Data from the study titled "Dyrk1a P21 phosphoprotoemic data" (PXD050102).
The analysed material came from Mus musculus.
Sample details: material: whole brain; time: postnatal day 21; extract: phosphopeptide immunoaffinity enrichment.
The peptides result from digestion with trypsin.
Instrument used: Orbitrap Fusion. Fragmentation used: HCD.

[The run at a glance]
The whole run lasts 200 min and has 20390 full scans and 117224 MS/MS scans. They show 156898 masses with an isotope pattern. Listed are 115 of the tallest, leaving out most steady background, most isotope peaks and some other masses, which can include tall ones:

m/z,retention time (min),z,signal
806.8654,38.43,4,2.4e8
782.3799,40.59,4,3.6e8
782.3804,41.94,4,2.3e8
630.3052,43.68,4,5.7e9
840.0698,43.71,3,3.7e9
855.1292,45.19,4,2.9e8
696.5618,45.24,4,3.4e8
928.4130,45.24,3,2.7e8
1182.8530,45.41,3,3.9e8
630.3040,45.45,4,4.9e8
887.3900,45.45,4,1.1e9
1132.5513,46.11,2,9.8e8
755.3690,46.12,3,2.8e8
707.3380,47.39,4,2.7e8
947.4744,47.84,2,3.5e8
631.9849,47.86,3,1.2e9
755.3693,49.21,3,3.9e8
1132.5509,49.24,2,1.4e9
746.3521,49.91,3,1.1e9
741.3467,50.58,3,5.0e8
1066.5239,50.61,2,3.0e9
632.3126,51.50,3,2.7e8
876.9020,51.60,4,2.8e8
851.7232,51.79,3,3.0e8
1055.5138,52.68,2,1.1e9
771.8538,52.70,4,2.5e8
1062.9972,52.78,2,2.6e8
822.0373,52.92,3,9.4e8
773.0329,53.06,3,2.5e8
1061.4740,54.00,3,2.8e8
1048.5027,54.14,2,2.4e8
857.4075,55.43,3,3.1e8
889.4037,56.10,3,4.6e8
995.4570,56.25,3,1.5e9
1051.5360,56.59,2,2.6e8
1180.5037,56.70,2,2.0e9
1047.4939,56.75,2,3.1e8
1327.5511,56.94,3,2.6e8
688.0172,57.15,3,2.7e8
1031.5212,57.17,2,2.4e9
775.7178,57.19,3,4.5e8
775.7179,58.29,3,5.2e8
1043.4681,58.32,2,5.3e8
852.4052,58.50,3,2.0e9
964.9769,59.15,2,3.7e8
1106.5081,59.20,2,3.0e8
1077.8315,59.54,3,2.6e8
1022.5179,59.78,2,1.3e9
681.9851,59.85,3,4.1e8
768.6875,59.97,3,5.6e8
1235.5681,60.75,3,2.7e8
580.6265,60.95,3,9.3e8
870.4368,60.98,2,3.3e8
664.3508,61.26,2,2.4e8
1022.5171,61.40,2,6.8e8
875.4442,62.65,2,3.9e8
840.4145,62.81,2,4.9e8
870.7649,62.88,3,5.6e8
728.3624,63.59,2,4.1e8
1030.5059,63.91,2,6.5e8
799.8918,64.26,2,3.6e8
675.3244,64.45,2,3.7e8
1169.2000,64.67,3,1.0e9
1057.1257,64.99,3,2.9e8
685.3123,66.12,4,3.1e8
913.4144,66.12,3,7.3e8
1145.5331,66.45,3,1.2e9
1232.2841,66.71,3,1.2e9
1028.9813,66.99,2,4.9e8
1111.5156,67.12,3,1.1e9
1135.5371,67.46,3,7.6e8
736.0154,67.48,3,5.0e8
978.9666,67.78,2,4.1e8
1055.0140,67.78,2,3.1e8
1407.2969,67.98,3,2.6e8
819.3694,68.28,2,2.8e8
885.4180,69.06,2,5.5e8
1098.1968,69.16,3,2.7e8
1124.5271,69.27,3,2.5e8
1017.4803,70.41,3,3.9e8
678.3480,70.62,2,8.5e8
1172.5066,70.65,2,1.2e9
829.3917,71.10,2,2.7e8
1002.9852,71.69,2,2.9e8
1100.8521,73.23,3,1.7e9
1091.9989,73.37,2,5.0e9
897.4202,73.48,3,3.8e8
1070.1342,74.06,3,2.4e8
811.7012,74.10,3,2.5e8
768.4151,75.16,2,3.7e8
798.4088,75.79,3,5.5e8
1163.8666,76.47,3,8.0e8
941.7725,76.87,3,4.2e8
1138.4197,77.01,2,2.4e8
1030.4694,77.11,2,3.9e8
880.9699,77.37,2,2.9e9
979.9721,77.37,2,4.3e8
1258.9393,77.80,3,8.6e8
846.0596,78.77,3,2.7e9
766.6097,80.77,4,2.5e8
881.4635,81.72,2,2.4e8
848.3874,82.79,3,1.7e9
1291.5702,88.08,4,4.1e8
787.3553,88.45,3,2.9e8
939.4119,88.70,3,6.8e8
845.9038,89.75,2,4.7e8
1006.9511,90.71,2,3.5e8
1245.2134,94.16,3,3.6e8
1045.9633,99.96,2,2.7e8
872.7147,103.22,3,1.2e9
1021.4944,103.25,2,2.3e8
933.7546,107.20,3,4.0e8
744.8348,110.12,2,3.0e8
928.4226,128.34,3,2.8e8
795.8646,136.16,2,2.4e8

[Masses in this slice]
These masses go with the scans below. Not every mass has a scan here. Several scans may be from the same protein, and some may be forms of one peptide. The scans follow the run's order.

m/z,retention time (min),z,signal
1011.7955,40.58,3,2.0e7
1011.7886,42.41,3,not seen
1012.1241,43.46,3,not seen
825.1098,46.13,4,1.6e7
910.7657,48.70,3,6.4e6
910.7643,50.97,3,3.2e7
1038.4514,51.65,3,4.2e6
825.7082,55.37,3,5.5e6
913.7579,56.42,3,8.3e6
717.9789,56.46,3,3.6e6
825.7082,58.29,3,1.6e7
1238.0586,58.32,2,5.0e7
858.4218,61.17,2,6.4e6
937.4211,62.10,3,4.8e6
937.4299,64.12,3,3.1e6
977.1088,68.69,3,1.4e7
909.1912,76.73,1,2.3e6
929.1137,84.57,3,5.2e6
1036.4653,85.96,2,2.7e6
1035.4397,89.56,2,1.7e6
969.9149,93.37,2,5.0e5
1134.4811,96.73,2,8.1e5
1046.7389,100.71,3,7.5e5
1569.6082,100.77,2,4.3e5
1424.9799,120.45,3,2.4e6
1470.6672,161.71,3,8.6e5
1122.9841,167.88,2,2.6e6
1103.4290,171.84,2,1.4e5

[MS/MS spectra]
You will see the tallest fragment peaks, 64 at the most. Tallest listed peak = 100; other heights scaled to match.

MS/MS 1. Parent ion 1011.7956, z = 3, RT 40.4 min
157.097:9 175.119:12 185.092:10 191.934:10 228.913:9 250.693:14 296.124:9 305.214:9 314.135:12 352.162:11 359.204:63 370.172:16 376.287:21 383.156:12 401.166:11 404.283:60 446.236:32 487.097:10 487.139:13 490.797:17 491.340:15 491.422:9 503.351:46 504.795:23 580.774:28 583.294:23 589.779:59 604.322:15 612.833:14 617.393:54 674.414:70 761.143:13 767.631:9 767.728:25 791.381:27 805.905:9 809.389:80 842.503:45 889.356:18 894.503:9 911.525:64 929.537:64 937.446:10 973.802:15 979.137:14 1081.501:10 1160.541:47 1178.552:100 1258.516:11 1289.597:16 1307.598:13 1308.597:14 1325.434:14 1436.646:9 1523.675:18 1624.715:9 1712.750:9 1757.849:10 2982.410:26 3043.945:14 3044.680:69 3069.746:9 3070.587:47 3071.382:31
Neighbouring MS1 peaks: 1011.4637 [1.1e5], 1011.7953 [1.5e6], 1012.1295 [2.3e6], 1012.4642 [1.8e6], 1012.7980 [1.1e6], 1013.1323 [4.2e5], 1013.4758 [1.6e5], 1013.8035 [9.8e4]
Interpreted peaks: y1 +R (175.119), y3 +PS (359.204), y4 +S (446.236), y5 +H (583.294), y7 +PE (809.389), y8 +Q (937.446), y10 +GS (1081.501), y11 +P (1178.552), y11^2 (589.779), y12 +E (1307.598), y13 +E (1436.646), y14 +S (1523.675), y15 +T (1624.715), b1 +(+304.21)-V (404.283), b2 +V (503.351), b3 +N (617.393), b4 +G (674.414), b6 +PA (842.503), b7 +S (929.537), y7-H2O (791.381), y11-H2O (1160.541), y11-H2O^2 (580.774), y12-H2O (1289.597), b7-H2O (911.525), b15-H3PO4 (1757.849), a1 (376.287), precursor-H3PO4^3 (979.137), int SP-CO (157.097), int SP (185.092), int PGSQ (370.172), whole tag (305.214), y12 13C (1308.597)
Ranked matches:
1. (+304.21)-VVNGPASPS(+79.97)ESTSEEPGSQPEHSPSR [65%]
2. (+304.21)-VVNGPAS(+79.97)PSESTSEEPGSQPEHSPSR [15%]
3. (+304.21)-VVNGPASPSES(+79.97)TSEEPGSQPEHSPSR [15%]
Protein: Kinase non-catalytic C-lobe domain-containing protein 1 (Kndc1, Q0KK55)

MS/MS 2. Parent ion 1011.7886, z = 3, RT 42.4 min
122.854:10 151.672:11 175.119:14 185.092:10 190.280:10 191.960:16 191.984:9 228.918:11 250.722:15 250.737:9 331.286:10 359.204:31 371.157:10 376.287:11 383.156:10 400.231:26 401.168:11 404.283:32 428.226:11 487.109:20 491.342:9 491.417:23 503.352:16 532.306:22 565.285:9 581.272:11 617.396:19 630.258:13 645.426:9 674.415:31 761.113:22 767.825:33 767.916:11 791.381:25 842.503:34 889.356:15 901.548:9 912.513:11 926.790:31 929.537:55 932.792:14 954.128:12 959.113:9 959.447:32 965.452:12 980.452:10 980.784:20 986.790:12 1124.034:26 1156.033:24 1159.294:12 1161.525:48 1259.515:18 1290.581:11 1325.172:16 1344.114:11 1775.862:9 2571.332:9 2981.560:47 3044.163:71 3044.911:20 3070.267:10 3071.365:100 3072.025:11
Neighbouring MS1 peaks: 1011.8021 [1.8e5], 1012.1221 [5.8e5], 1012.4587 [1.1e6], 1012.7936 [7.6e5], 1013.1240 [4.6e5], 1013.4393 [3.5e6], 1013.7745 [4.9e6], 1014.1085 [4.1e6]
Interpreted peaks: y1 +R (175.119), y3 +PS (359.204), y7 (889.356), b1 +(+304.21)-V (404.283), b2 +V (503.352), b3 +N (617.396), b4 +G (674.415), b6 +PA (842.503), b7 +S (929.537), b15 (1775.862), y4-H3PO4 (428.226), y5-H3PO4 (565.285), y7-H3PO4 (791.381), b7-NH3 (912.513), a1 (376.287), a7 (901.548), int EPGS (371.157), int SPSE (401.168)
Ranked matches:
1. (+304.21)-VVNGPASPSESTSEEPGSQPEHS(+79.97)PSR [90%]
Protein: Kinase non-catalytic C-lobe domain-containing protein 1 (Kndc1, Q0KK55)

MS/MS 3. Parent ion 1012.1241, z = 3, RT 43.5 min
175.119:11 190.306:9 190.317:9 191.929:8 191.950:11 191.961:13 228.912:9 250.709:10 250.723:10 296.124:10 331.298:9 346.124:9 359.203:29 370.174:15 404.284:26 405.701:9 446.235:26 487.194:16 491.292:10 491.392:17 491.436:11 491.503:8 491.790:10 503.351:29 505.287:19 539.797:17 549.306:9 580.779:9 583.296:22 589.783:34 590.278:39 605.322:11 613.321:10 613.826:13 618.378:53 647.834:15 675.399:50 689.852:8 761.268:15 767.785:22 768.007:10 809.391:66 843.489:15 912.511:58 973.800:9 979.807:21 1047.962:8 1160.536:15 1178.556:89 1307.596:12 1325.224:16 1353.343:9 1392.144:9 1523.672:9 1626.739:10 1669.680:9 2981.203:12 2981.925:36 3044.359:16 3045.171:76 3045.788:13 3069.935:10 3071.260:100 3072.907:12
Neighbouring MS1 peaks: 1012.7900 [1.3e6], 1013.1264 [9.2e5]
Against scan 2, the neutral mass is about 1.01 Da heavier. Recurring here: scan 2's b1, b2, y1 and y3.
Interpreted peaks: y1 +R (175.119), y3 +PS (359.203), y4 +S (446.235), y5 +H (583.296), y7 +PE (809.391), y11 (1178.556), y11^2 (589.783), y12 +E (1307.596), y14 +SE (1523.672), b1 +(+304.21)-V (404.284), b2 +V (503.351), b3 +N(+0.98) (618.378), b4 +G (675.399), b6 +PA (843.489), y11-H2O (1160.536), y11-H2O^2 (580.779), b7-H3PO4 (912.511), int SEE (346.124), int PGSQ (370.174)
Ranked matches:
1. (+304.21)-VVN(+0.98)GPAS(+79.97)PSESTSEEPGSQPEHSPSR [90%]
Protein: Kinase non-catalytic C-lobe domain-containing protein 1 (Kndc1, Q0KK55)

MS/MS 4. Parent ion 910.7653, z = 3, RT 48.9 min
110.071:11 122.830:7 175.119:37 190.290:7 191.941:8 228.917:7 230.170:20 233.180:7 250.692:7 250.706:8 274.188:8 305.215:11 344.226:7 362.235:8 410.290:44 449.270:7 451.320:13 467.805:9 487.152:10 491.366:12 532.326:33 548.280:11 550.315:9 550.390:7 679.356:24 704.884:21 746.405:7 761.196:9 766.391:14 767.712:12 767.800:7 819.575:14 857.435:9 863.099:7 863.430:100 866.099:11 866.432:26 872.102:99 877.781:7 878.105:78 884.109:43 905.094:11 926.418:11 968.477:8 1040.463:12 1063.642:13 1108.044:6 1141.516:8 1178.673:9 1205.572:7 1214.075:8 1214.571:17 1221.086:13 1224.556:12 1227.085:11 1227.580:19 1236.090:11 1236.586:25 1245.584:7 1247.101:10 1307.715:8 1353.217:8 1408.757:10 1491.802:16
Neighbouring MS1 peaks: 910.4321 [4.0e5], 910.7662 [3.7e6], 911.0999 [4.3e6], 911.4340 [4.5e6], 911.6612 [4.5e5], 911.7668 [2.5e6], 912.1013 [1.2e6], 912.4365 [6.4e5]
Interpreted peaks: y1 +R (175.119), y2 +V (274.188), y4 +LK(+304.21) (819.575), y4^2 (410.290), y5^2 +D (467.805), y6 +E (1063.642), y6^2 (532.326), y7 +D (1178.673), y8 +E (1307.715), y9 +T (1408.757), y9^2 (704.884), b1 +(+304.21)-G (362.235), b2 +S (449.270), b3 +T (550.315), b4 +E (679.356), b5 +S (766.391), b6 +C(+57.02) (926.418), b7 +N (1040.463), b8 +T (1141.516), y10-H3PO4 (1491.802), y10-H3PO4^2 (746.405), b9-H3PO4 (1224.556), precursor-H3PO4^3 (878.105), precursor-NH3^3 (905.094), whole tag (305.215)
Ranked matches:
1. (+304.21)-GSTESC(+57.02)NTT(+79.97)TEDEDLK(+304.21)VR [98%]
Protein: Calcium/calmodulin-dependent protein kinase II gamma (Camk2g, A0A286YCB8)

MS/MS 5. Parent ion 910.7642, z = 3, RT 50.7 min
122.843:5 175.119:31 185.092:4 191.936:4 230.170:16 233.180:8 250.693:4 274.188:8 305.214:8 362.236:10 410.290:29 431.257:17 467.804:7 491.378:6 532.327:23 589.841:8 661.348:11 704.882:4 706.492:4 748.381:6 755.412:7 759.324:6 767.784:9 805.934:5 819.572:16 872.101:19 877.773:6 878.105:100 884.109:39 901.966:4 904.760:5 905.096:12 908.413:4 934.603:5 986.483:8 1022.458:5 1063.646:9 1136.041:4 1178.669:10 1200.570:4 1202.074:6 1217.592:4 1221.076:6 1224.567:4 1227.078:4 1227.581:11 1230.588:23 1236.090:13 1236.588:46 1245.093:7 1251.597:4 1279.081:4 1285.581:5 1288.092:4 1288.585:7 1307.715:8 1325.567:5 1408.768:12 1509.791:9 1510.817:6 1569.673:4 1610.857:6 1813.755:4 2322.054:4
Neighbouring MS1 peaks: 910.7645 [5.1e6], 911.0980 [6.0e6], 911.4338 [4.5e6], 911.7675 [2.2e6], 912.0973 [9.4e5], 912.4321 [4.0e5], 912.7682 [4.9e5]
Same precursor as scan 4, but 2 min later. A modification may sit on another residue here, which would move the fragments between the two sites. The peaks in common include scan 4's y4^2, y5^2, y6, y6^2, y7, y8, y9 and y9^2.
Interpreted peaks: y1 +R (175.119), y2 +V (274.188), y3 +K(+304.21) (706.492), y4 +L (819.572), y4^2 (410.290), y5 +D (934.603), y5^2 (467.804), y6 +E (1063.646), y6^2 (532.327), y7 +D (1178.669), y7^2 (589.841), y8 +E (1307.715), y9 +T (1408.768), y9^2 (704.882), y10 +T (1509.791), y10^2 (755.412), y11 +T (1610.857), y11^2 (805.934), y14^2 +SC(+57.02)N (986.483), b1 +(+304.21)-G (362.236), b4 +S(+79.97)TE (759.324), y17-H3PO4^2 (1136.041), b2-H3PO4 (431.257), b4-H3PO4 (661.348), b5-H3PO4 (748.381), b6-H3PO4 (908.413), b7-H3PO4 (1022.458), b12-H3PO4 (1569.673), b14-H3PO4 (1813.755), precursor-H3PO4^3 (878.105), precursor-H2O^3 (904.760), precursor-NH3^3 (905.096), whole tag (305.214)
Ranked matches:
1. (+304.21)-GS(+79.97)TESC(+57.02)NTTTEDEDLK(+304.21)VR [95%]
Protein: Calcium/calmodulin-dependent protein kinase II gamma (Camk2g, A0A286YCB8)

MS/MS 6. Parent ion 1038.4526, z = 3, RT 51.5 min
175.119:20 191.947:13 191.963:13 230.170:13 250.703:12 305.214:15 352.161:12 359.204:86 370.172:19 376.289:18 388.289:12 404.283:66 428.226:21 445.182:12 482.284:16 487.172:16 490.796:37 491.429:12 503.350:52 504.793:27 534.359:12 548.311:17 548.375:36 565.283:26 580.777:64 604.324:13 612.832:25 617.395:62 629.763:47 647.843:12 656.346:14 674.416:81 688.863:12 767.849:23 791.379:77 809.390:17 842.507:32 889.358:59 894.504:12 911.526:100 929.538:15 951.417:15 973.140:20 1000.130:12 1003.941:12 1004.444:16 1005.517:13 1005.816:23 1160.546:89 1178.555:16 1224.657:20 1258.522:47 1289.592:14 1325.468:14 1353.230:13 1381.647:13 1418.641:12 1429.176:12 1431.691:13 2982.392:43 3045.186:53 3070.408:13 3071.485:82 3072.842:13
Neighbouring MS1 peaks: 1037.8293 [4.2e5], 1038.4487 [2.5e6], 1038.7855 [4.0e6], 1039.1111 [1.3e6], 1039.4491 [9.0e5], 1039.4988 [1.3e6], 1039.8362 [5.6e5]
Against scan 2, the neutral mass is about 79.99 Da heavier. Recurring here: scan 2's b1, b2, b3, b4, b6, y1, y3 and y7.
Interpreted peaks: y1 +R (175.119), y3 +PS (359.204), y7 (889.358), y7^2 (445.182), y11 (1258.522), y11^2 (629.763), b1 +(+304.21)-V (404.283), b2 +V (503.350), b3 +N (617.395), b4 +G (674.416), b6 +PA (842.507), y4-H3PO4 (428.226), y5-H3PO4 (565.283), y7-H3PO4 (791.379), y11-H3PO4 (1160.546), y11-H3PO4^2 (580.777), y12-H3PO4 (1289.592), y13-H3PO4 (1418.641), y19-H3PO4^2 (1003.941), b7-H3PO4 (911.526), b10-H3PO4 (1224.657), a1 (376.289), int PGSQ (370.172), whole tag (305.214), y19-H3PO4^2 13C (1004.444)
Ranked matches:
1. (+304.21)-VVNGPAS(+79.97)PSESTSEEPGSQPEHS(+79.97)PSR [90%]
2. (+304.21)-VVNGPASPS(+79.97)ESTSEEPGSQPEHS(+79.97)PSR [10%]
Protein: Kinase non-catalytic C-lobe domain-containing protein 1 (Kndc1, Q0KK55)

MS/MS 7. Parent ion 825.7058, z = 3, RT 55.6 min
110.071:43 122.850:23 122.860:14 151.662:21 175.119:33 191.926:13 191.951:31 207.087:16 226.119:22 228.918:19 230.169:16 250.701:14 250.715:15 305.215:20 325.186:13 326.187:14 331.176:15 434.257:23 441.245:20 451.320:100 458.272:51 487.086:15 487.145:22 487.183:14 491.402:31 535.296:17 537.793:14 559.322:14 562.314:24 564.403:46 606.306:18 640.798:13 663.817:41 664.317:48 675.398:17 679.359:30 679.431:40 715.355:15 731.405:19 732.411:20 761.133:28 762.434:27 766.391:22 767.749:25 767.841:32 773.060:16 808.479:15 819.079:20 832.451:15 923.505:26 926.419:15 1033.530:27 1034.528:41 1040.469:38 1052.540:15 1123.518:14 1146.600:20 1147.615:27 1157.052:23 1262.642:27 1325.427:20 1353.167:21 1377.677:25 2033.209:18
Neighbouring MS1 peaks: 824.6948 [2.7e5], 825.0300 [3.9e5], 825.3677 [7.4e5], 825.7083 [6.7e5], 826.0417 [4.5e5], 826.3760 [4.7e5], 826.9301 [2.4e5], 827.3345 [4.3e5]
Interpreted peaks: y1 +K(+304.21) (451.320), y2 +L (564.403), y3 +D (679.431), y4 +E (808.479), y5 +D (923.505), y6 +E (1052.540), b4 (679.359), b5 +S (766.391), b6 +C(+57.02) (926.419), b7 +N (1040.469), y6-H2O (1034.528), b8-H2O (1123.518), whole tag (305.215)
Ranked matches:
1. (+304.21)-GSTESC(+57.02)NTT(+79.97)TEDEDLK(+304.21) [35%]
2. (+304.21)-GSTESC(+57.02)NTTT(+79.97)EDEDLK(+304.21) [35%]
3. (+304.21)-GSTESC(+57.02)NT(+79.97)TTEDEDLK(+304.21) [30%]
Protein: Calcium/calmodulin-dependent protein kinase II gamma (Camk2g, A0A286YCB8)

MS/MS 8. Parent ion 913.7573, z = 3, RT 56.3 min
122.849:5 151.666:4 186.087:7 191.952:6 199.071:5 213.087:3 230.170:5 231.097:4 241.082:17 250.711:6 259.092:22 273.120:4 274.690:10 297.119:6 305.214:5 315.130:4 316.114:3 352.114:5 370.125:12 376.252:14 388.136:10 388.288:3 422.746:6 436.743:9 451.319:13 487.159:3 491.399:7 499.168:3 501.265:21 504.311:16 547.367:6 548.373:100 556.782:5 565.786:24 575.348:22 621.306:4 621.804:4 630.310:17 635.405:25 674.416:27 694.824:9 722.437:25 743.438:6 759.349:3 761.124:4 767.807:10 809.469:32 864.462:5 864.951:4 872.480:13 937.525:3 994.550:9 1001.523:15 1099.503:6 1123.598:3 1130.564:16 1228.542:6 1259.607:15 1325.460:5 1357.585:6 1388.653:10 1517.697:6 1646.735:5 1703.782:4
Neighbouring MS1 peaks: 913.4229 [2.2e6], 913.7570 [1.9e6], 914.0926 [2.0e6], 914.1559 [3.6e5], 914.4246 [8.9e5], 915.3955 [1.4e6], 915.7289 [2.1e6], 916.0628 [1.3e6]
Interpreted peaks: y1 +K(+304.21) (451.319), y2 +P (548.373), y2^2 (274.690), y3 +S (635.405), y4 +S (722.437), y5 +S (809.469), y6 +Q (937.525), y7 +G (994.550), y8 +E (1123.598), b1 +(+304.21)-A (376.252), b2 +Q (504.311), b3 +A (575.348), b4 +V (674.416), b7 +S(+79.97)EE (1099.503), b8 +E (1228.542), b9 +E (1357.585), b5-H3PO4 (743.438), b6-H3PO4 (872.480), b7-H3PO4 (1001.523), b8-H3PO4 (1130.564), b9-H3PO4 (1259.607), b10-H3PO4 (1388.653), b11-H3PO4 (1517.697), b12-H3PO4 (1646.735), int GQ (186.087), int EE-CO (231.097), int EE-H2O (241.082), int EE (259.092), int GQS (273.120), int EGQ-H2O (297.119), int EGQ (315.130), int EEG (316.114), int EEE-H2O (370.125), int EEE (388.136), whole tag (305.214)
Ranked matches:
1. (+304.21)-AQAVS(+79.97)EEEEEEEGQSSSPK(+304.21) isolated at M+1 [90%]
Protein: ATP-dependent RNA helicase DDX24 (Ddx24, Q9ESV0)

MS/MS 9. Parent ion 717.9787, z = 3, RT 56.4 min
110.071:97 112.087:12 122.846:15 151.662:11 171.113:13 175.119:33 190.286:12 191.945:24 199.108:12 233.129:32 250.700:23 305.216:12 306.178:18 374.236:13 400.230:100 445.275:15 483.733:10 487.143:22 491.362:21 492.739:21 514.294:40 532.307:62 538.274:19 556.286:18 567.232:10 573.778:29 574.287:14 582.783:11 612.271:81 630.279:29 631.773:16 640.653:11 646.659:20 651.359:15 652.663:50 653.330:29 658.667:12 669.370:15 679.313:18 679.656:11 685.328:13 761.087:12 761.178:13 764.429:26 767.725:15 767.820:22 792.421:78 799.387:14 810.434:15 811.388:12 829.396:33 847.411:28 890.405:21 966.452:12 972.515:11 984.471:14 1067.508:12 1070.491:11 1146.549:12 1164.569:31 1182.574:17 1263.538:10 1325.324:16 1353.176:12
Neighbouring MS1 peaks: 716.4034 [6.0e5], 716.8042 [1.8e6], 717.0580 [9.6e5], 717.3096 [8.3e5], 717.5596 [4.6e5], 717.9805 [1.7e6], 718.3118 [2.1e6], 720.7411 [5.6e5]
Interpreted peaks: y1 +R (175.119), y3 +PQ (400.230), y4 +S(+79.97) (567.232), y10^2 (631.773), b3 +(+304.21)-S(+79.97)AS (630.279), b5 +PY (890.405), y5-H3PO4 (556.286), y6-H3PO4 (669.370), y7-H3PO4 (829.396), y8-H3PO4 (966.452), y8-H3PO4^2 (483.733), y9-H3PO4 (1067.508), y10-H3PO4 (1164.569), y10-H3PO4^2 (582.783), b2-H3PO4 (445.275), b3-H3PO4 (532.307), b3-H2O (612.271), b5-H3PO4 (792.421), b7-H2O (1070.491), precursor-H3PO4^3 (685.328), int PT-CO (171.113), int PT (199.108), Imm-H (110.071), Imm-R-NH3 (112.087), whole tag (305.216)
Ranked matches:
1. (+304.21)-S(+79.97)ASPYPTHC(+57.02)LSS(+79.97)PQR [90%]
Protein: Zinc finger CCCH domain-containing protein 13 (Zc3h13, E9Q784)

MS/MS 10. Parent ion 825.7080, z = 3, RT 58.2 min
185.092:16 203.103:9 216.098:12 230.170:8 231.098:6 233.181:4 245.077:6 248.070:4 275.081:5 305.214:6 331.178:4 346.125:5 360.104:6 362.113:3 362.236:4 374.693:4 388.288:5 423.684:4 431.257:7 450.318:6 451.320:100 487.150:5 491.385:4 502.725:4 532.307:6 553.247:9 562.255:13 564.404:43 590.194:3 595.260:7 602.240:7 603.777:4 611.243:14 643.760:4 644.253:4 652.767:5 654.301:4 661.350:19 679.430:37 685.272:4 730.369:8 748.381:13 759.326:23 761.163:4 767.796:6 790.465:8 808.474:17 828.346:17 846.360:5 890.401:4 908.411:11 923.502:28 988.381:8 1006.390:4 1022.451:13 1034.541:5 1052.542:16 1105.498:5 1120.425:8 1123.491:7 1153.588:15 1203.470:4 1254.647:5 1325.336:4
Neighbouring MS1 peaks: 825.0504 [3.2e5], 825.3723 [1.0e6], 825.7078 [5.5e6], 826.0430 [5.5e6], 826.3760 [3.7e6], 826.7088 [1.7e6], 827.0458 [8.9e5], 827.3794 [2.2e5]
Compared with scan 5, this peptide measures about 255.17 Da lighter. Recurring here: that scan's b1 and b4. Shifted by that mass: scan 5's y3 to 451.320 (y1 here), y4 to 564.404 (y2 here), y5 to 679.430 (y3 here), y6 to 808.474 (y4 here), y7 to 923.502 (y5 here).
Interpreted peaks: y1 +K(+304.21) (451.320), y2 +L (564.404), y3 +D (679.430), y4 +E (808.474), y5 +D (923.502), y6 +E (1052.542), y7 +T (1153.588), y8 +T (1254.647), b1 +(+304.21)-G (362.236), b4 +S(+79.97)TE (759.326), b5 +S (846.360), b6 +C(+57.02) (1006.390), b7 +N (1120.425), y4-H2O (790.465), y6-H2O (1034.541), b2-H3PO4 (431.257), b3-H3PO4 (532.307), b4-H3PO4 (661.350), b5-H3PO4 (748.381), b5-H2O (828.346), b6-H3PO4 (908.411), b6-H2O (988.381), b7-H3PO4 (1022.451), b8-H3PO4 (1123.491), b8-H2O (1203.470), int TT-H2O (185.092), int TT (203.103), int NT (216.098), int TE (231.098), int ED (245.077), int SC(+57.02) (248.070), int C(+57.02)N (275.081), int TED (346.125), int DED (360.104), int SC(+57.02)N (362.113), whole tag (305.214)
Ranked matches:
1. (+304.21)-GS(+79.97)TESC(+57.02)NTTTEDEDLK(+304.21) [90%]
2. (+304.21)-GST(+79.97)ESC(+57.02)NTTTEDEDLK(+304.21) [10%]
Protein: Calcium/calmodulin-dependent protein kinase II gamma (Camk2g, A0A286YCB8)

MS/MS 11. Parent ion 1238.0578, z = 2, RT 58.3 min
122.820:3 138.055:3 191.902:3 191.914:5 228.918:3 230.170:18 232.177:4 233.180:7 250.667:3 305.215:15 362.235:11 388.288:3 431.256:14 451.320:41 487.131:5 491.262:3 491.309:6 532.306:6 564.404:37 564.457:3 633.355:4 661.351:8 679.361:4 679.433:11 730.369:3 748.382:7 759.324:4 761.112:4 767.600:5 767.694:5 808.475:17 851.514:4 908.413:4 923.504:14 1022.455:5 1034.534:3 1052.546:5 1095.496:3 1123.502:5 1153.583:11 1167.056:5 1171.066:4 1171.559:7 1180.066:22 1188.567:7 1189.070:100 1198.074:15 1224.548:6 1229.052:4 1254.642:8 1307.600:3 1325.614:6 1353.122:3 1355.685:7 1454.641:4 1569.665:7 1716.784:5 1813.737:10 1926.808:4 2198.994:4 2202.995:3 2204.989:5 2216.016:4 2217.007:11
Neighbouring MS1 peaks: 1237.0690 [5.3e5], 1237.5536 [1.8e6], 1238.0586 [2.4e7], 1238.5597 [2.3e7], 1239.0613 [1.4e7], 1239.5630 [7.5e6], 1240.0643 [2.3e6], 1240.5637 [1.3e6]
The same neutral mass as scan 10, at another charge and at about the same time. The peaks in common include that scan's y1, y2, y3, y4, y5, y6, y7 and y8.
Interpreted peaks: y1 +K(+304.21) (451.320), y2 +L (564.404), y3 +D (679.433), y4 +E (808.475), y5 +D (923.504), y6 +E (1052.546), y7 +T (1153.583), y8 +T (1254.642), y9 +T (1355.685), y12 +SC(+57.02)N (1716.784), b1 +(+304.21)-G (362.235), b4 +S(+79.97)TE (759.324), y6-H2O (1034.534), b2-H3PO4 (431.256), b3-H3PO4 (532.306), b4-H3PO4 (661.351), b5-H3PO4 (748.382), b6-H3PO4 (908.413), b7-H3PO4 (1022.455), b8-H3PO4 (1123.502), b9-H3PO4 (1224.548), b11-H3PO4 (1454.641), b12-H3PO4 (1569.665), b14-H3PO4 (1813.737), b15-H3PO4 (1926.808), precursor-H3PO4^2 (1189.070), precursor-H2O^2 (1229.052), whole tag (305.215)
Ranked matches:
1. (+304.21)-GS(+79.97)TESC(+57.02)NTTTEDEDLK(+304.21) [95%]
Protein: Calcium/calmodulin-dependent protein kinase II gamma (Camk2g, A0A286YCB8)

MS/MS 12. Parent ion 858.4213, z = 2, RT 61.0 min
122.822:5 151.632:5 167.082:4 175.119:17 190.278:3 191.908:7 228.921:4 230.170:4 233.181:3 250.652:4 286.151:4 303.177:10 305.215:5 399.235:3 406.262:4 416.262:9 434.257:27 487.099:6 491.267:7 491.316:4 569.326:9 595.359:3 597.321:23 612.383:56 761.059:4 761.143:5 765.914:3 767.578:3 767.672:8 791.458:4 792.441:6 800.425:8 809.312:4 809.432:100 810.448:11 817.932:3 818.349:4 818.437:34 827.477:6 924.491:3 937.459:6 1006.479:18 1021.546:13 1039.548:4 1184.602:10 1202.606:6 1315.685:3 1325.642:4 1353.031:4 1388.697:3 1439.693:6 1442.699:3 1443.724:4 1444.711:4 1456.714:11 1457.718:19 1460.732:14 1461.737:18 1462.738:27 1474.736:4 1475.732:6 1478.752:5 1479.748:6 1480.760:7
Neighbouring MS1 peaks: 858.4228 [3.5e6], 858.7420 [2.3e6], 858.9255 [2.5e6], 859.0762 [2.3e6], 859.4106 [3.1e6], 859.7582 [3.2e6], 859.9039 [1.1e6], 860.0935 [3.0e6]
Interpreted peaks: y1 +R (175.119), y2 +Q (303.177), y3 +L (416.262), y5 +PV (612.383), b1 +(+304.21)-E (434.257), b2 +Y (597.321), b5 +PDQ (937.459), y2-NH3 (286.151), y3-NH3 (399.235), y5-NH3 (595.359), y8-H3PO4 (924.491), y9-H3PO4 (1021.546), y10-H3PO4 (1184.602), b6-H3PO4 (1006.479), b8-H3PO4 (1202.606), b9-H3PO4 (1315.685), a1 (406.262), a2 (569.326), precursor-H3PO4^2 (809.432), whole tag (305.215)
Ranked matches:
1. (+304.21)-EYPDQS(+79.97)PVLQR [99%]
Protein: Receptor-interacting serine/threonine-protein kinase 1 (Ripk1, Q60855)

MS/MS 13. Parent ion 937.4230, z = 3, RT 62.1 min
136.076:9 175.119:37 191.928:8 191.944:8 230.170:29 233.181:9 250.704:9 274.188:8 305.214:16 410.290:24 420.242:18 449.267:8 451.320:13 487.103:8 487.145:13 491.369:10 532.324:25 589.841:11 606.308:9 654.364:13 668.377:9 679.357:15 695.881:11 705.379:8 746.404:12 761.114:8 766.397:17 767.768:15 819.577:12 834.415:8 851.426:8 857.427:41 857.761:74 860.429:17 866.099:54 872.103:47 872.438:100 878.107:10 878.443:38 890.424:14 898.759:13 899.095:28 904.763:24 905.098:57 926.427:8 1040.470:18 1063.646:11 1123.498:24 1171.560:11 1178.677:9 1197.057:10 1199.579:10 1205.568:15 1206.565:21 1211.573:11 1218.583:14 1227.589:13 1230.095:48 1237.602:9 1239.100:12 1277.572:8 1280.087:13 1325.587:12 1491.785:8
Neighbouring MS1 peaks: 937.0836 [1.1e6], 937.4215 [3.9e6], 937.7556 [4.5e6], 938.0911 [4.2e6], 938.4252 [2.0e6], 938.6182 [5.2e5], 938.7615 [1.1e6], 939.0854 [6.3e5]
Relative to scan 4, this peptide measures about 79.97 Da heavier. Recurring here: scan 4's b7, y1, y2, y4, y4^2, y6, y6^2 and y7.
Interpreted peaks: y1 +R (175.119), y2 +V (274.188), y4 +LK(+304.21) (819.577), y4^2 (410.290), y6 +ED (1063.646), y6^2 (532.324), y7 +D (1178.677), y7^2 (589.841), y8^2 +E (654.364), b2 +(+304.21)-GS (449.267), b4 +TE (679.357), b5 +S (766.397), b6 +C(+57.02) (926.427), b7 +N (1040.470), y9-H3PO4^2 (695.881), y10-H3PO4 (1491.785), y10-H3PO4^2 (746.404), b8-H3PO4 (1123.498), precursor-H3PO4^3 (904.763), whole tag (305.214), precursor-H3PO4^3 13C (905.098)
Ranked matches:
1. (+304.21)-GSTESC(+57.02)NT(+79.97)TT(+79.97)EDEDLK(+304.21)VR [90%]
Protein: Calcium/calmodulin-dependent protein kinase II gamma (Camk2g, A0A286YCB8)

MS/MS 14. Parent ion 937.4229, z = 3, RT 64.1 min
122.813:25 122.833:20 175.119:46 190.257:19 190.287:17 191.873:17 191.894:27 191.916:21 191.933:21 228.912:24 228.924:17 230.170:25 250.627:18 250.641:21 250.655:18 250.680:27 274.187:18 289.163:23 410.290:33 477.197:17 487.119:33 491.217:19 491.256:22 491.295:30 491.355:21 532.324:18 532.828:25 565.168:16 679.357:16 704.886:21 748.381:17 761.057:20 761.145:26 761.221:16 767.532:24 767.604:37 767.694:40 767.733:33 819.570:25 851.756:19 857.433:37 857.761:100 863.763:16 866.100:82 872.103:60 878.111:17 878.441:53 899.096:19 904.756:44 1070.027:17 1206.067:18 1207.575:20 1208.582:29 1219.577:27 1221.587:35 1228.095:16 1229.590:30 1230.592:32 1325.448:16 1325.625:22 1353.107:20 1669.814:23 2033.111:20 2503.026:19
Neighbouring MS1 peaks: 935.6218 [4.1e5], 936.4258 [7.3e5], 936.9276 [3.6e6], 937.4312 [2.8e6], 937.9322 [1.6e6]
Interpreted peaks: y1 +R (175.119), y2 +V (274.187), y4 +LK(+304.21) (819.570), y4^2 (410.290), y6^2 +ED (532.324), y9^2 +TED (704.886), b4 (679.357), b5-H3PO4 (748.381), precursor-H3PO4^3 (904.756)
Ranked matches:
1. (+304.21)-GSTES(+79.97)C(+57.02)NTT(+79.97)TEDEDLK(+304.21)VR [40%]
2. (+304.21)-GSTES(+79.97)C(+57.02)NT(+79.97)TTEDEDLK(+304.21)VR [35%]
3. (+304.21)-GSTES(+79.97)C(+57.02)NTTT(+79.97)EDEDLK(+304.21)VR [5%]
Protein: Calcium/calmodulin-dependent protein kinase II gamma (Camk2g, A0A286YCB8)

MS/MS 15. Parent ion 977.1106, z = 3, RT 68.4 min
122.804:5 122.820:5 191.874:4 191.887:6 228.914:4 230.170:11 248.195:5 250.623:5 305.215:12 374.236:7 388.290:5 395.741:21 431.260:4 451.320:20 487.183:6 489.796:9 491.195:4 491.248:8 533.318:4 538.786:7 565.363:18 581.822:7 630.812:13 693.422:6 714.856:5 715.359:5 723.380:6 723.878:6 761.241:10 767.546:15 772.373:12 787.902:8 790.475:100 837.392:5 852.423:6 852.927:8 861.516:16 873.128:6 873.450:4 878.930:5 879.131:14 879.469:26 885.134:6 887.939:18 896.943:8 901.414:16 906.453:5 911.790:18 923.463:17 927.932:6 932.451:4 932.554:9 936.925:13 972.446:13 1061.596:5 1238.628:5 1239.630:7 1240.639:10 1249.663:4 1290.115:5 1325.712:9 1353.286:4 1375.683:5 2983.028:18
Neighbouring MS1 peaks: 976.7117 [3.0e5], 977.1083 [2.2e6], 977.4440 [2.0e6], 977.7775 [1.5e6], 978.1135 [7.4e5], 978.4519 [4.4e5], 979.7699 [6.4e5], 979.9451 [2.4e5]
Interpreted peaks: y1 +K(+304.21) (451.320), y2 +N (565.363), y3 +Q (693.422), y4 +P (790.475), y4^2 (395.741), y5 +A (861.516), y5^2 (431.260), y6 +A (932.554), y7 +E (1061.596), b4^2 (538.786), b4-H3PO4^2 (489.796), b6-H3PO4^2 (630.812), whole tag (305.215)
Ranked matches:
1. (+304.21)-S(+79.97)K(+304.21)GDS(+79.97)DVS(+79.97)DEEAAPQNK(+304.21) [98%]
Protein: Zinc finger CCCH domain-containing protein 13 (Zc3h13, E9Q784)

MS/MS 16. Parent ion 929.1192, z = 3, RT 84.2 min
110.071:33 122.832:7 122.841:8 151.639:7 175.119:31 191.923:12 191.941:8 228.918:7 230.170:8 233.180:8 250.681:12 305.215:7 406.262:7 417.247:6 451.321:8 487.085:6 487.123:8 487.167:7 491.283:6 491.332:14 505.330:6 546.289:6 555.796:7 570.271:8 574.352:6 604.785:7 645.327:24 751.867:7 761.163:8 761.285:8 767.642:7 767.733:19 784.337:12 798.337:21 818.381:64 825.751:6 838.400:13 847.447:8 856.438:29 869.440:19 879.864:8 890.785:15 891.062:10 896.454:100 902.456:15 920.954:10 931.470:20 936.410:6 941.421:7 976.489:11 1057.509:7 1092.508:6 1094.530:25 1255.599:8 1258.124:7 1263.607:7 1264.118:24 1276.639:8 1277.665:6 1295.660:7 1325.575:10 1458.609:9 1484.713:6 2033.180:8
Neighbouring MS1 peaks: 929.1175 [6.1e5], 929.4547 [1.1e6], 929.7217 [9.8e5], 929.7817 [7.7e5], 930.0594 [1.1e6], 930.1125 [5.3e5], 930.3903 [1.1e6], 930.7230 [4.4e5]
Interpreted peaks: y1 +R (175.119), y3 +LE (417.247), y4 +E (546.289), y7 +PPE (869.440), y10^2 +TYR (645.327), y14^2 (856.438), y15^2 +E (920.954), y18^2 +GSE (1057.509), b1 +(+304.21)-T (406.262), b2 +V (505.330), y12-NH3 (1484.713), b3-H3PO4 (574.352), b6-H3PO4 (847.447), b7-H3PO4 (976.489), precursor-H3PO4^3 (896.454), whole tag (305.215)
Ranked matches:
1. (+304.21)-TVS(+79.97)GSEEPLPDTYRPPEELER [95%]
Protein: Opalin (Opalin, Q7M750)

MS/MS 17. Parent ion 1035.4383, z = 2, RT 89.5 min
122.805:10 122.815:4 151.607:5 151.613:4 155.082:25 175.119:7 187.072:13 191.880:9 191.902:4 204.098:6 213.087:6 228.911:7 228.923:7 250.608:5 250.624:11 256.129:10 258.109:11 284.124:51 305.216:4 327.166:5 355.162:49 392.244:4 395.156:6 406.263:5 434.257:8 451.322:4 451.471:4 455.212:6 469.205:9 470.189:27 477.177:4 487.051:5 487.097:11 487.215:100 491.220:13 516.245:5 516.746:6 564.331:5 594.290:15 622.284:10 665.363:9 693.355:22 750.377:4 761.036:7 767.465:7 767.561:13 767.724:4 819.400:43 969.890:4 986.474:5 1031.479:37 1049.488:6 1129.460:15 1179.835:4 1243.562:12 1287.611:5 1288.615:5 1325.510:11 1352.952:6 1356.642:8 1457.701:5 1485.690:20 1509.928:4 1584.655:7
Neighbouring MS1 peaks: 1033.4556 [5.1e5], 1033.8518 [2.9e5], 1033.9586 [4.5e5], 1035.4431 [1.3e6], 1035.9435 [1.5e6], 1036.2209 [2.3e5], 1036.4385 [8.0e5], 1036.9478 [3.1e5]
Interpreted peaks: y2 +AN (204.098), y5 +PGE (487.215), b1 +(+304.21)-E (434.257), b2 +C(+57.02) (594.290), b3 +V (693.355), b4 +G (750.377), b7 +S(+79.97)PD (1129.460), y2-NH3 (187.072), y5-H2O (469.205), y5-NH3 (470.189), b5-H3PO4 (819.400), b7-H3PO4 (1031.479), b9-H3PO4 (1243.562), b10-H3PO4 (1356.642), b11-H3PO4 (1485.690), a1 (406.263), a3 (665.363), int PG (155.082), int PD (213.087), int GEA (258.109), int EPG (284.124), int PGEA (355.162), int PDLE (455.212), whole tag (305.216)
Ranked matches:
1. (+304.21)-EC(+57.02)VGS(+79.97)PDPDLEPGEAN [99%]
Protein: GRIP1-associated protein 1 (Gripap1, Q8VD04)

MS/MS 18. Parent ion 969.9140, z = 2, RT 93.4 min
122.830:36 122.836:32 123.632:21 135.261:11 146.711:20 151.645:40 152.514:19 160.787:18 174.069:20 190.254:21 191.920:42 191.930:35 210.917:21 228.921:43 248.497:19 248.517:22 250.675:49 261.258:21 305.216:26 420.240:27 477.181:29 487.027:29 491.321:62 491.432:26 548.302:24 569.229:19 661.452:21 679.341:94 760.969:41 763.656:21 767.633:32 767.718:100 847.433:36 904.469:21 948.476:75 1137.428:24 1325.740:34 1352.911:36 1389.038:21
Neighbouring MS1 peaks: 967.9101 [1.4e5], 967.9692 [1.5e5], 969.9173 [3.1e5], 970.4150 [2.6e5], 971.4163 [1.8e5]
Interpreted peaks: b1 +(+304.21)-D (420.240), b2 +Q (548.302), b3 +M (679.341), b5 +PA (847.433), b6 +T (948.476), whole tag (305.216)
Ranked matches:
1. (+304.21)-DQMPATPSS(+79.97)PM(+15.99)YVD [50%]
Protein: Dual specificity mitogen-activated protein kinase kinase 4 (Map2k4, P47809), if the peptide is right

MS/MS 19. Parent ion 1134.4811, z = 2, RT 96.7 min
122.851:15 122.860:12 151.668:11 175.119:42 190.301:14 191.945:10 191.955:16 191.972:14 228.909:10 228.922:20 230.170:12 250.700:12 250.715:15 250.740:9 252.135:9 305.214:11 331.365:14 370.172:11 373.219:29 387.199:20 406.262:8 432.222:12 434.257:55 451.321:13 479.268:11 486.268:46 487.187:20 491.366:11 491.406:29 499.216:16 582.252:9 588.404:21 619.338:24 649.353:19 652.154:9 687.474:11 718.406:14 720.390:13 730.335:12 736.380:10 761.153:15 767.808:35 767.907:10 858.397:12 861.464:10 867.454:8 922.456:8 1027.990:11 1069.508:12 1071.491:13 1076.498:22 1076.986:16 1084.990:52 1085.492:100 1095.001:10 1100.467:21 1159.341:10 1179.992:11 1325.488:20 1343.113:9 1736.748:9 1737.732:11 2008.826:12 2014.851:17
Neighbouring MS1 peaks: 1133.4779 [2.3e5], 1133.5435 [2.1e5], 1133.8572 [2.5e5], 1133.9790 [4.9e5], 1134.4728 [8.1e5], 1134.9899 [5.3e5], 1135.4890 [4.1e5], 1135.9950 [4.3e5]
Interpreted peaks: y1 +R (175.119), y3 +PD (387.199), y4 +V (486.268), y6 +ED (730.335), b1 +(+304.21)-E (434.257), b3 +NT (649.353), b4 +A (720.390), b5 +F (867.454), b7 +SD (1069.508), y3-NH3 (370.172), y9-H3PO4 (1100.467), a1 (406.262), precursor-H3PO4^2 (1084.990), whole tag (305.214), precursor-H3PO4^2 13C (1085.492)
Ranked matches:
1. (+304.21)-ENTAFSDWS(+79.97)DEDVPDR isolated at M+1 [95%]
Protein: Zinc finger CCCH domain-containing protein 13 (Zc3h13, E9Q784)

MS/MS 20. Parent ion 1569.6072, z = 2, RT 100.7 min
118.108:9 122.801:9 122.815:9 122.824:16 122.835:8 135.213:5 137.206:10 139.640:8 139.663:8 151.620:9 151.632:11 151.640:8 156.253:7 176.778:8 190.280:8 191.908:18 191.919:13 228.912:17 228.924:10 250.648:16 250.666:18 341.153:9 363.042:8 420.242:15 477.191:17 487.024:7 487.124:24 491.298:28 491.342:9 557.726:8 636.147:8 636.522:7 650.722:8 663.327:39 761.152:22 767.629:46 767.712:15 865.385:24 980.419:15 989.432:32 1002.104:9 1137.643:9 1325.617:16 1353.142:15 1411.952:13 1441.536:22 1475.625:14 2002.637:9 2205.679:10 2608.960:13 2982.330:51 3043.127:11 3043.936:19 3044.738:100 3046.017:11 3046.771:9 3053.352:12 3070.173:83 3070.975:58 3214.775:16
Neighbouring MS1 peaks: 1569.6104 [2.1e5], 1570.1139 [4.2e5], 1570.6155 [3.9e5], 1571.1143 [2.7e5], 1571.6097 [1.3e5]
Interpreted peaks: y6 (865.385), y7 +D (980.419), y11 (1441.536), b1 +(+304.21)-D (420.242), b4 +GGE (663.327), b7-H3PO4 (989.432)
Ranked matches:
1. (+304.21)-DGGEPC(+57.02)S(+79.97)PPGPFDGC(+57.02)EDDYNYYSR [90%]
Protein: Solute carrier family 18 member 3 (Slc18a3, Q3TYJ1)

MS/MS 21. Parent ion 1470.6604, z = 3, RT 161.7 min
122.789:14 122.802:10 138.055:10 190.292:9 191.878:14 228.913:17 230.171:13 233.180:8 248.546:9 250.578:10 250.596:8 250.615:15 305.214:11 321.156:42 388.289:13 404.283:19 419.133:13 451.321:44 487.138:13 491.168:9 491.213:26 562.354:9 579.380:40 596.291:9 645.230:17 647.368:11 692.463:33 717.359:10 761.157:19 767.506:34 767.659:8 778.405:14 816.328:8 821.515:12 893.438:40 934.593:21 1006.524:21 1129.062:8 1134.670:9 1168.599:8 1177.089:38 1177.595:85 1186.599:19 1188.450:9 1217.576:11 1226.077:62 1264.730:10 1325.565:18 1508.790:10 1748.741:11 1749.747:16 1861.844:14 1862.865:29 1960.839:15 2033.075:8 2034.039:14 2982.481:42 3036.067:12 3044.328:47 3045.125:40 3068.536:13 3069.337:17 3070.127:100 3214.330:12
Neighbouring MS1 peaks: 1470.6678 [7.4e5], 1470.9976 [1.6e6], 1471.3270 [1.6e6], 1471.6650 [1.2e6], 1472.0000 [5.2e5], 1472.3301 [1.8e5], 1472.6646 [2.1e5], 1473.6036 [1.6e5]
Interpreted peaks: y1 +K(+304.21) (451.321), y2 +Q (579.380), y3 +L (692.463), y4 +E (821.515), y5 +L (934.593), y7 +AE (1134.670), y19^2 (1226.077), b1 +(+304.21)-V (404.283), b3 +EN (647.368), b4 +M (778.405), b5 +D (893.438), b6 +I (1006.524), y2-NH3 (562.354), y19-H3PO4^2 (1177.089), y19-NH3^2 (1217.576), b15-H3PO4 (1861.844), int PPGS(+79.97) (419.133), int PPGS(+79.97)PE (645.230), whole tag (305.214), y19-H3PO4^2 13C (1177.595)
Ranked matches:
1. (+304.21)-VENMDIS(+79.97)DEEDGGALPPGS(+79.97)PEGLEEDEAELELQK(+304.21) [90%]
Protein: U4/U6.U5 tri-snRNP-associated protein 1 (Sart1, Q9Z315)

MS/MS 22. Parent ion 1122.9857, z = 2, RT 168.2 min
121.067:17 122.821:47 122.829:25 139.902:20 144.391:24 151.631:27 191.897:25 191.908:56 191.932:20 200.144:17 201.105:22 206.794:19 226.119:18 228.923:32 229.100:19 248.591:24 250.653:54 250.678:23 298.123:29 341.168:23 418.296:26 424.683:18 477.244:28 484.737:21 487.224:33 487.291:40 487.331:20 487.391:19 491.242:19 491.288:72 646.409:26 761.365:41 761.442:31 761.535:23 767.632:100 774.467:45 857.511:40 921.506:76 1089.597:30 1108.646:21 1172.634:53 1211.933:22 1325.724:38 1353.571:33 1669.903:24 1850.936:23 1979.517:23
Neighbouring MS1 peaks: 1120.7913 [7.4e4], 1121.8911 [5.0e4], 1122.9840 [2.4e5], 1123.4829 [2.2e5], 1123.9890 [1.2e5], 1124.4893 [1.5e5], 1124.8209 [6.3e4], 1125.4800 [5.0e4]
Interpreted peaks: b1 +(+304.21)-I (418.296), b3 +LD (646.409), b4 +Q (774.467), b5 +M(+15.99) (921.506), b7 +PA (1089.597), b8-H3PO4 (1172.634)
Ranked matches:
1. (+304.21)-ILDQM(+15.99)PAT(+79.97)PSS(+79.97)PMYVD [80%]
Protein: Dual specificity mitogen-activated protein kinase kinase 4 (Map2k4, P47809), if the peptide is right

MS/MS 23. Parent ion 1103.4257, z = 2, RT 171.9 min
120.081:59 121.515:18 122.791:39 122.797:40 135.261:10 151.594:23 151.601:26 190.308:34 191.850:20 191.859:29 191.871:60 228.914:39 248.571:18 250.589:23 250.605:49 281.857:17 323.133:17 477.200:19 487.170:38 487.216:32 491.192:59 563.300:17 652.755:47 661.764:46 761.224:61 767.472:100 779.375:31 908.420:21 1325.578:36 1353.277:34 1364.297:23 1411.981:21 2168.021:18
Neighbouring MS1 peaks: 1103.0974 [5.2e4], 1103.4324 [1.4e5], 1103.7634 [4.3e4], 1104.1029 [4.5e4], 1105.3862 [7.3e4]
Interpreted peaks: b2 +(+304.21)-EE (563.300), b4 +SE (779.375), b5 +E (908.420), Imm-F (120.081)
Ranked matches:
1. (+304.21)-EESEES(+79.97)DDDMGFGLFD [60%]
Protein: Large ribosomal subunit protein P2 (Rplp2, P99027), if the peptide is right

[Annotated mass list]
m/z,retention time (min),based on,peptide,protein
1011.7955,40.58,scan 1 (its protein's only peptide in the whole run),(+304.21)-VVNGPASPS(+79.97)ESTSEEPGSQPEHSPSR (site uncertain),Kndc1 (rests on one peptide)
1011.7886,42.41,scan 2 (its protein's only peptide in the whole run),(+304.21)-VVNGPASPSESTSEEPGSQPEHS(+79.97)PSR,Kndc1 (rests on one peptide)
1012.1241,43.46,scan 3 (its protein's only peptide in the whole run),(+304.21)-VVN(+0.98)GPAS(+79.97)PSESTSEEPGSQPEHSPSR,Kndc1 (rests on one peptide)
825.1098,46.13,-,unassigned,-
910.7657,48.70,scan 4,(+304.21)-GSTESC(+57.02)NTT(+79.97)TEDEDLK(+304.21)VR,Camk2g
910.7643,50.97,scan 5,(+304.21)-GS(+79.97)TESC(+57.02)NTTTEDEDLK(+304.21)VR,Camk2g
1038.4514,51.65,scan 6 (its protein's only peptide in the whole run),(+304.21)-VVNGPAS(+79.97)PSESTSEEPGSQPEHS(+79.97)PSR (site uncertain),Kndc1 (rests on one peptide)
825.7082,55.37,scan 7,(+304.21)-GSTESC(+57.02)NTT(+79.97)TEDEDLK(+304.21) (site uncertain),Camk2g
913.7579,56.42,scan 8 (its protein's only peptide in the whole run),(+304.21)-AQAVS(+79.97)EEEEEEEGQSSSPK(+304.21) isolated at M+1,Ddx24 (rests on one peptide)
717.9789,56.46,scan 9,(+304.21)-S(+79.97)ASPYPTHC(+57.02)LSS(+79.97)PQR,Zc3h13
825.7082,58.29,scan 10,(+304.21)-GS(+79.97)TESC(+57.02)NTTTEDEDLK(+304.21) (site uncertain),Camk2g
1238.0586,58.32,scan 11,(+304.21)-GS(+79.97)TESC(+57.02)NTTTEDEDLK(+304.21),Camk2g
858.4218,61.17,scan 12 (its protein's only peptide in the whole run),(+304.21)-EYPDQS(+79.97)PVLQR,Ripk1 (rests on one peptide)
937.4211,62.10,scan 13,(+304.21)-GSTESC(+57.02)NT(+79.97)TT(+79.97)EDEDLK(+304.21)VR,Camk2g
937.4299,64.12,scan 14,(+304.21)-GSTES(+79.97)C(+57.02)NTT(+79.97)TEDEDLK(+304.21)VR (site uncertain),Camk2g
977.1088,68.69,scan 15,(+304.21)-S(+79.97)K(+304.21)GDS(+79.97)DVS(+79.97)DEEAAPQNK(+304.21),Zc3h13
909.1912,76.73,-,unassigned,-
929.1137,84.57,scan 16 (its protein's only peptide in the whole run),(+304.21)-TVS(+79.97)GSEEPLPDTYRPPEELER,Opalin (rests on one peptide)
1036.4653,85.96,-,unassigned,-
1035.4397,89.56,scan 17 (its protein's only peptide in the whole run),(+304.21)-EC(+57.02)VGS(+79.97)PDPDLEPGEAN,Gripap1 (rests on one peptide)
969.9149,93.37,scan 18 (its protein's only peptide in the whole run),(+304.21)-DQMPATPSS(+79.97)PM(+15.99)YVD (only a guess),"Map2k4, if the peptide is right (rests on one peptide)"
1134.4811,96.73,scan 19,(+304.21)-ENTAFSDWS(+79.97)DEDVPDR isolated at M+1,Zc3h13
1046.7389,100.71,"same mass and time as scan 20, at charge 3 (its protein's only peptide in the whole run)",(+304.21)-DGGEPC(+57.02)S(+79.97)PPGPFDGC(+57.02)EDDYNYYSR,Slc18a3 (rests on one peptide)
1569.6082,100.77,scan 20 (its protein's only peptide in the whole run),(+304.21)-DGGEPC(+57.02)S(+79.97)PPGPFDGC(+57.02)EDDYNYYSR,Slc18a3 (rests on one peptide)
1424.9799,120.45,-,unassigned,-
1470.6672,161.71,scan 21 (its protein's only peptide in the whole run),(+304.21)-VENMDIS(+79.97)DEEDGGALPPGS(+79.97)PEGLEEDEAELELQK(+304.21),Sart1 (rests on one peptide)
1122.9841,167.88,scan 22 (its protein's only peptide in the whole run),(+304.21)-ILDQM(+15.99)PAT(+79.97)PSS(+79.97)PMYVD (uncertain),"Map2k4, if the peptide is right (rests on one peptide)"
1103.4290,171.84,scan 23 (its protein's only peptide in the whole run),(+304.21)-EESEES(+79.97)DDDMGFGLFD (uncertain),"Rplp2, if the peptide is right (rests on one peptide)"

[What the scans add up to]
- Scans 4, 5, 7, 10, 11, 13 and 14: 2 peptides of Calcium/calmodulin-dependent protein kinase II gamma (Camk2g, A0A286YCB8). These scans cover residues 184-201 of its 224 residues.
- Scans 9, 15 and 19: 3 peptides of Zinc finger CCCH domain-containing protein 13 (Zc3h13, E9Q784). These scans cover residues 369-383, 1086-1102 and 1136-1151 of its 1729 residues.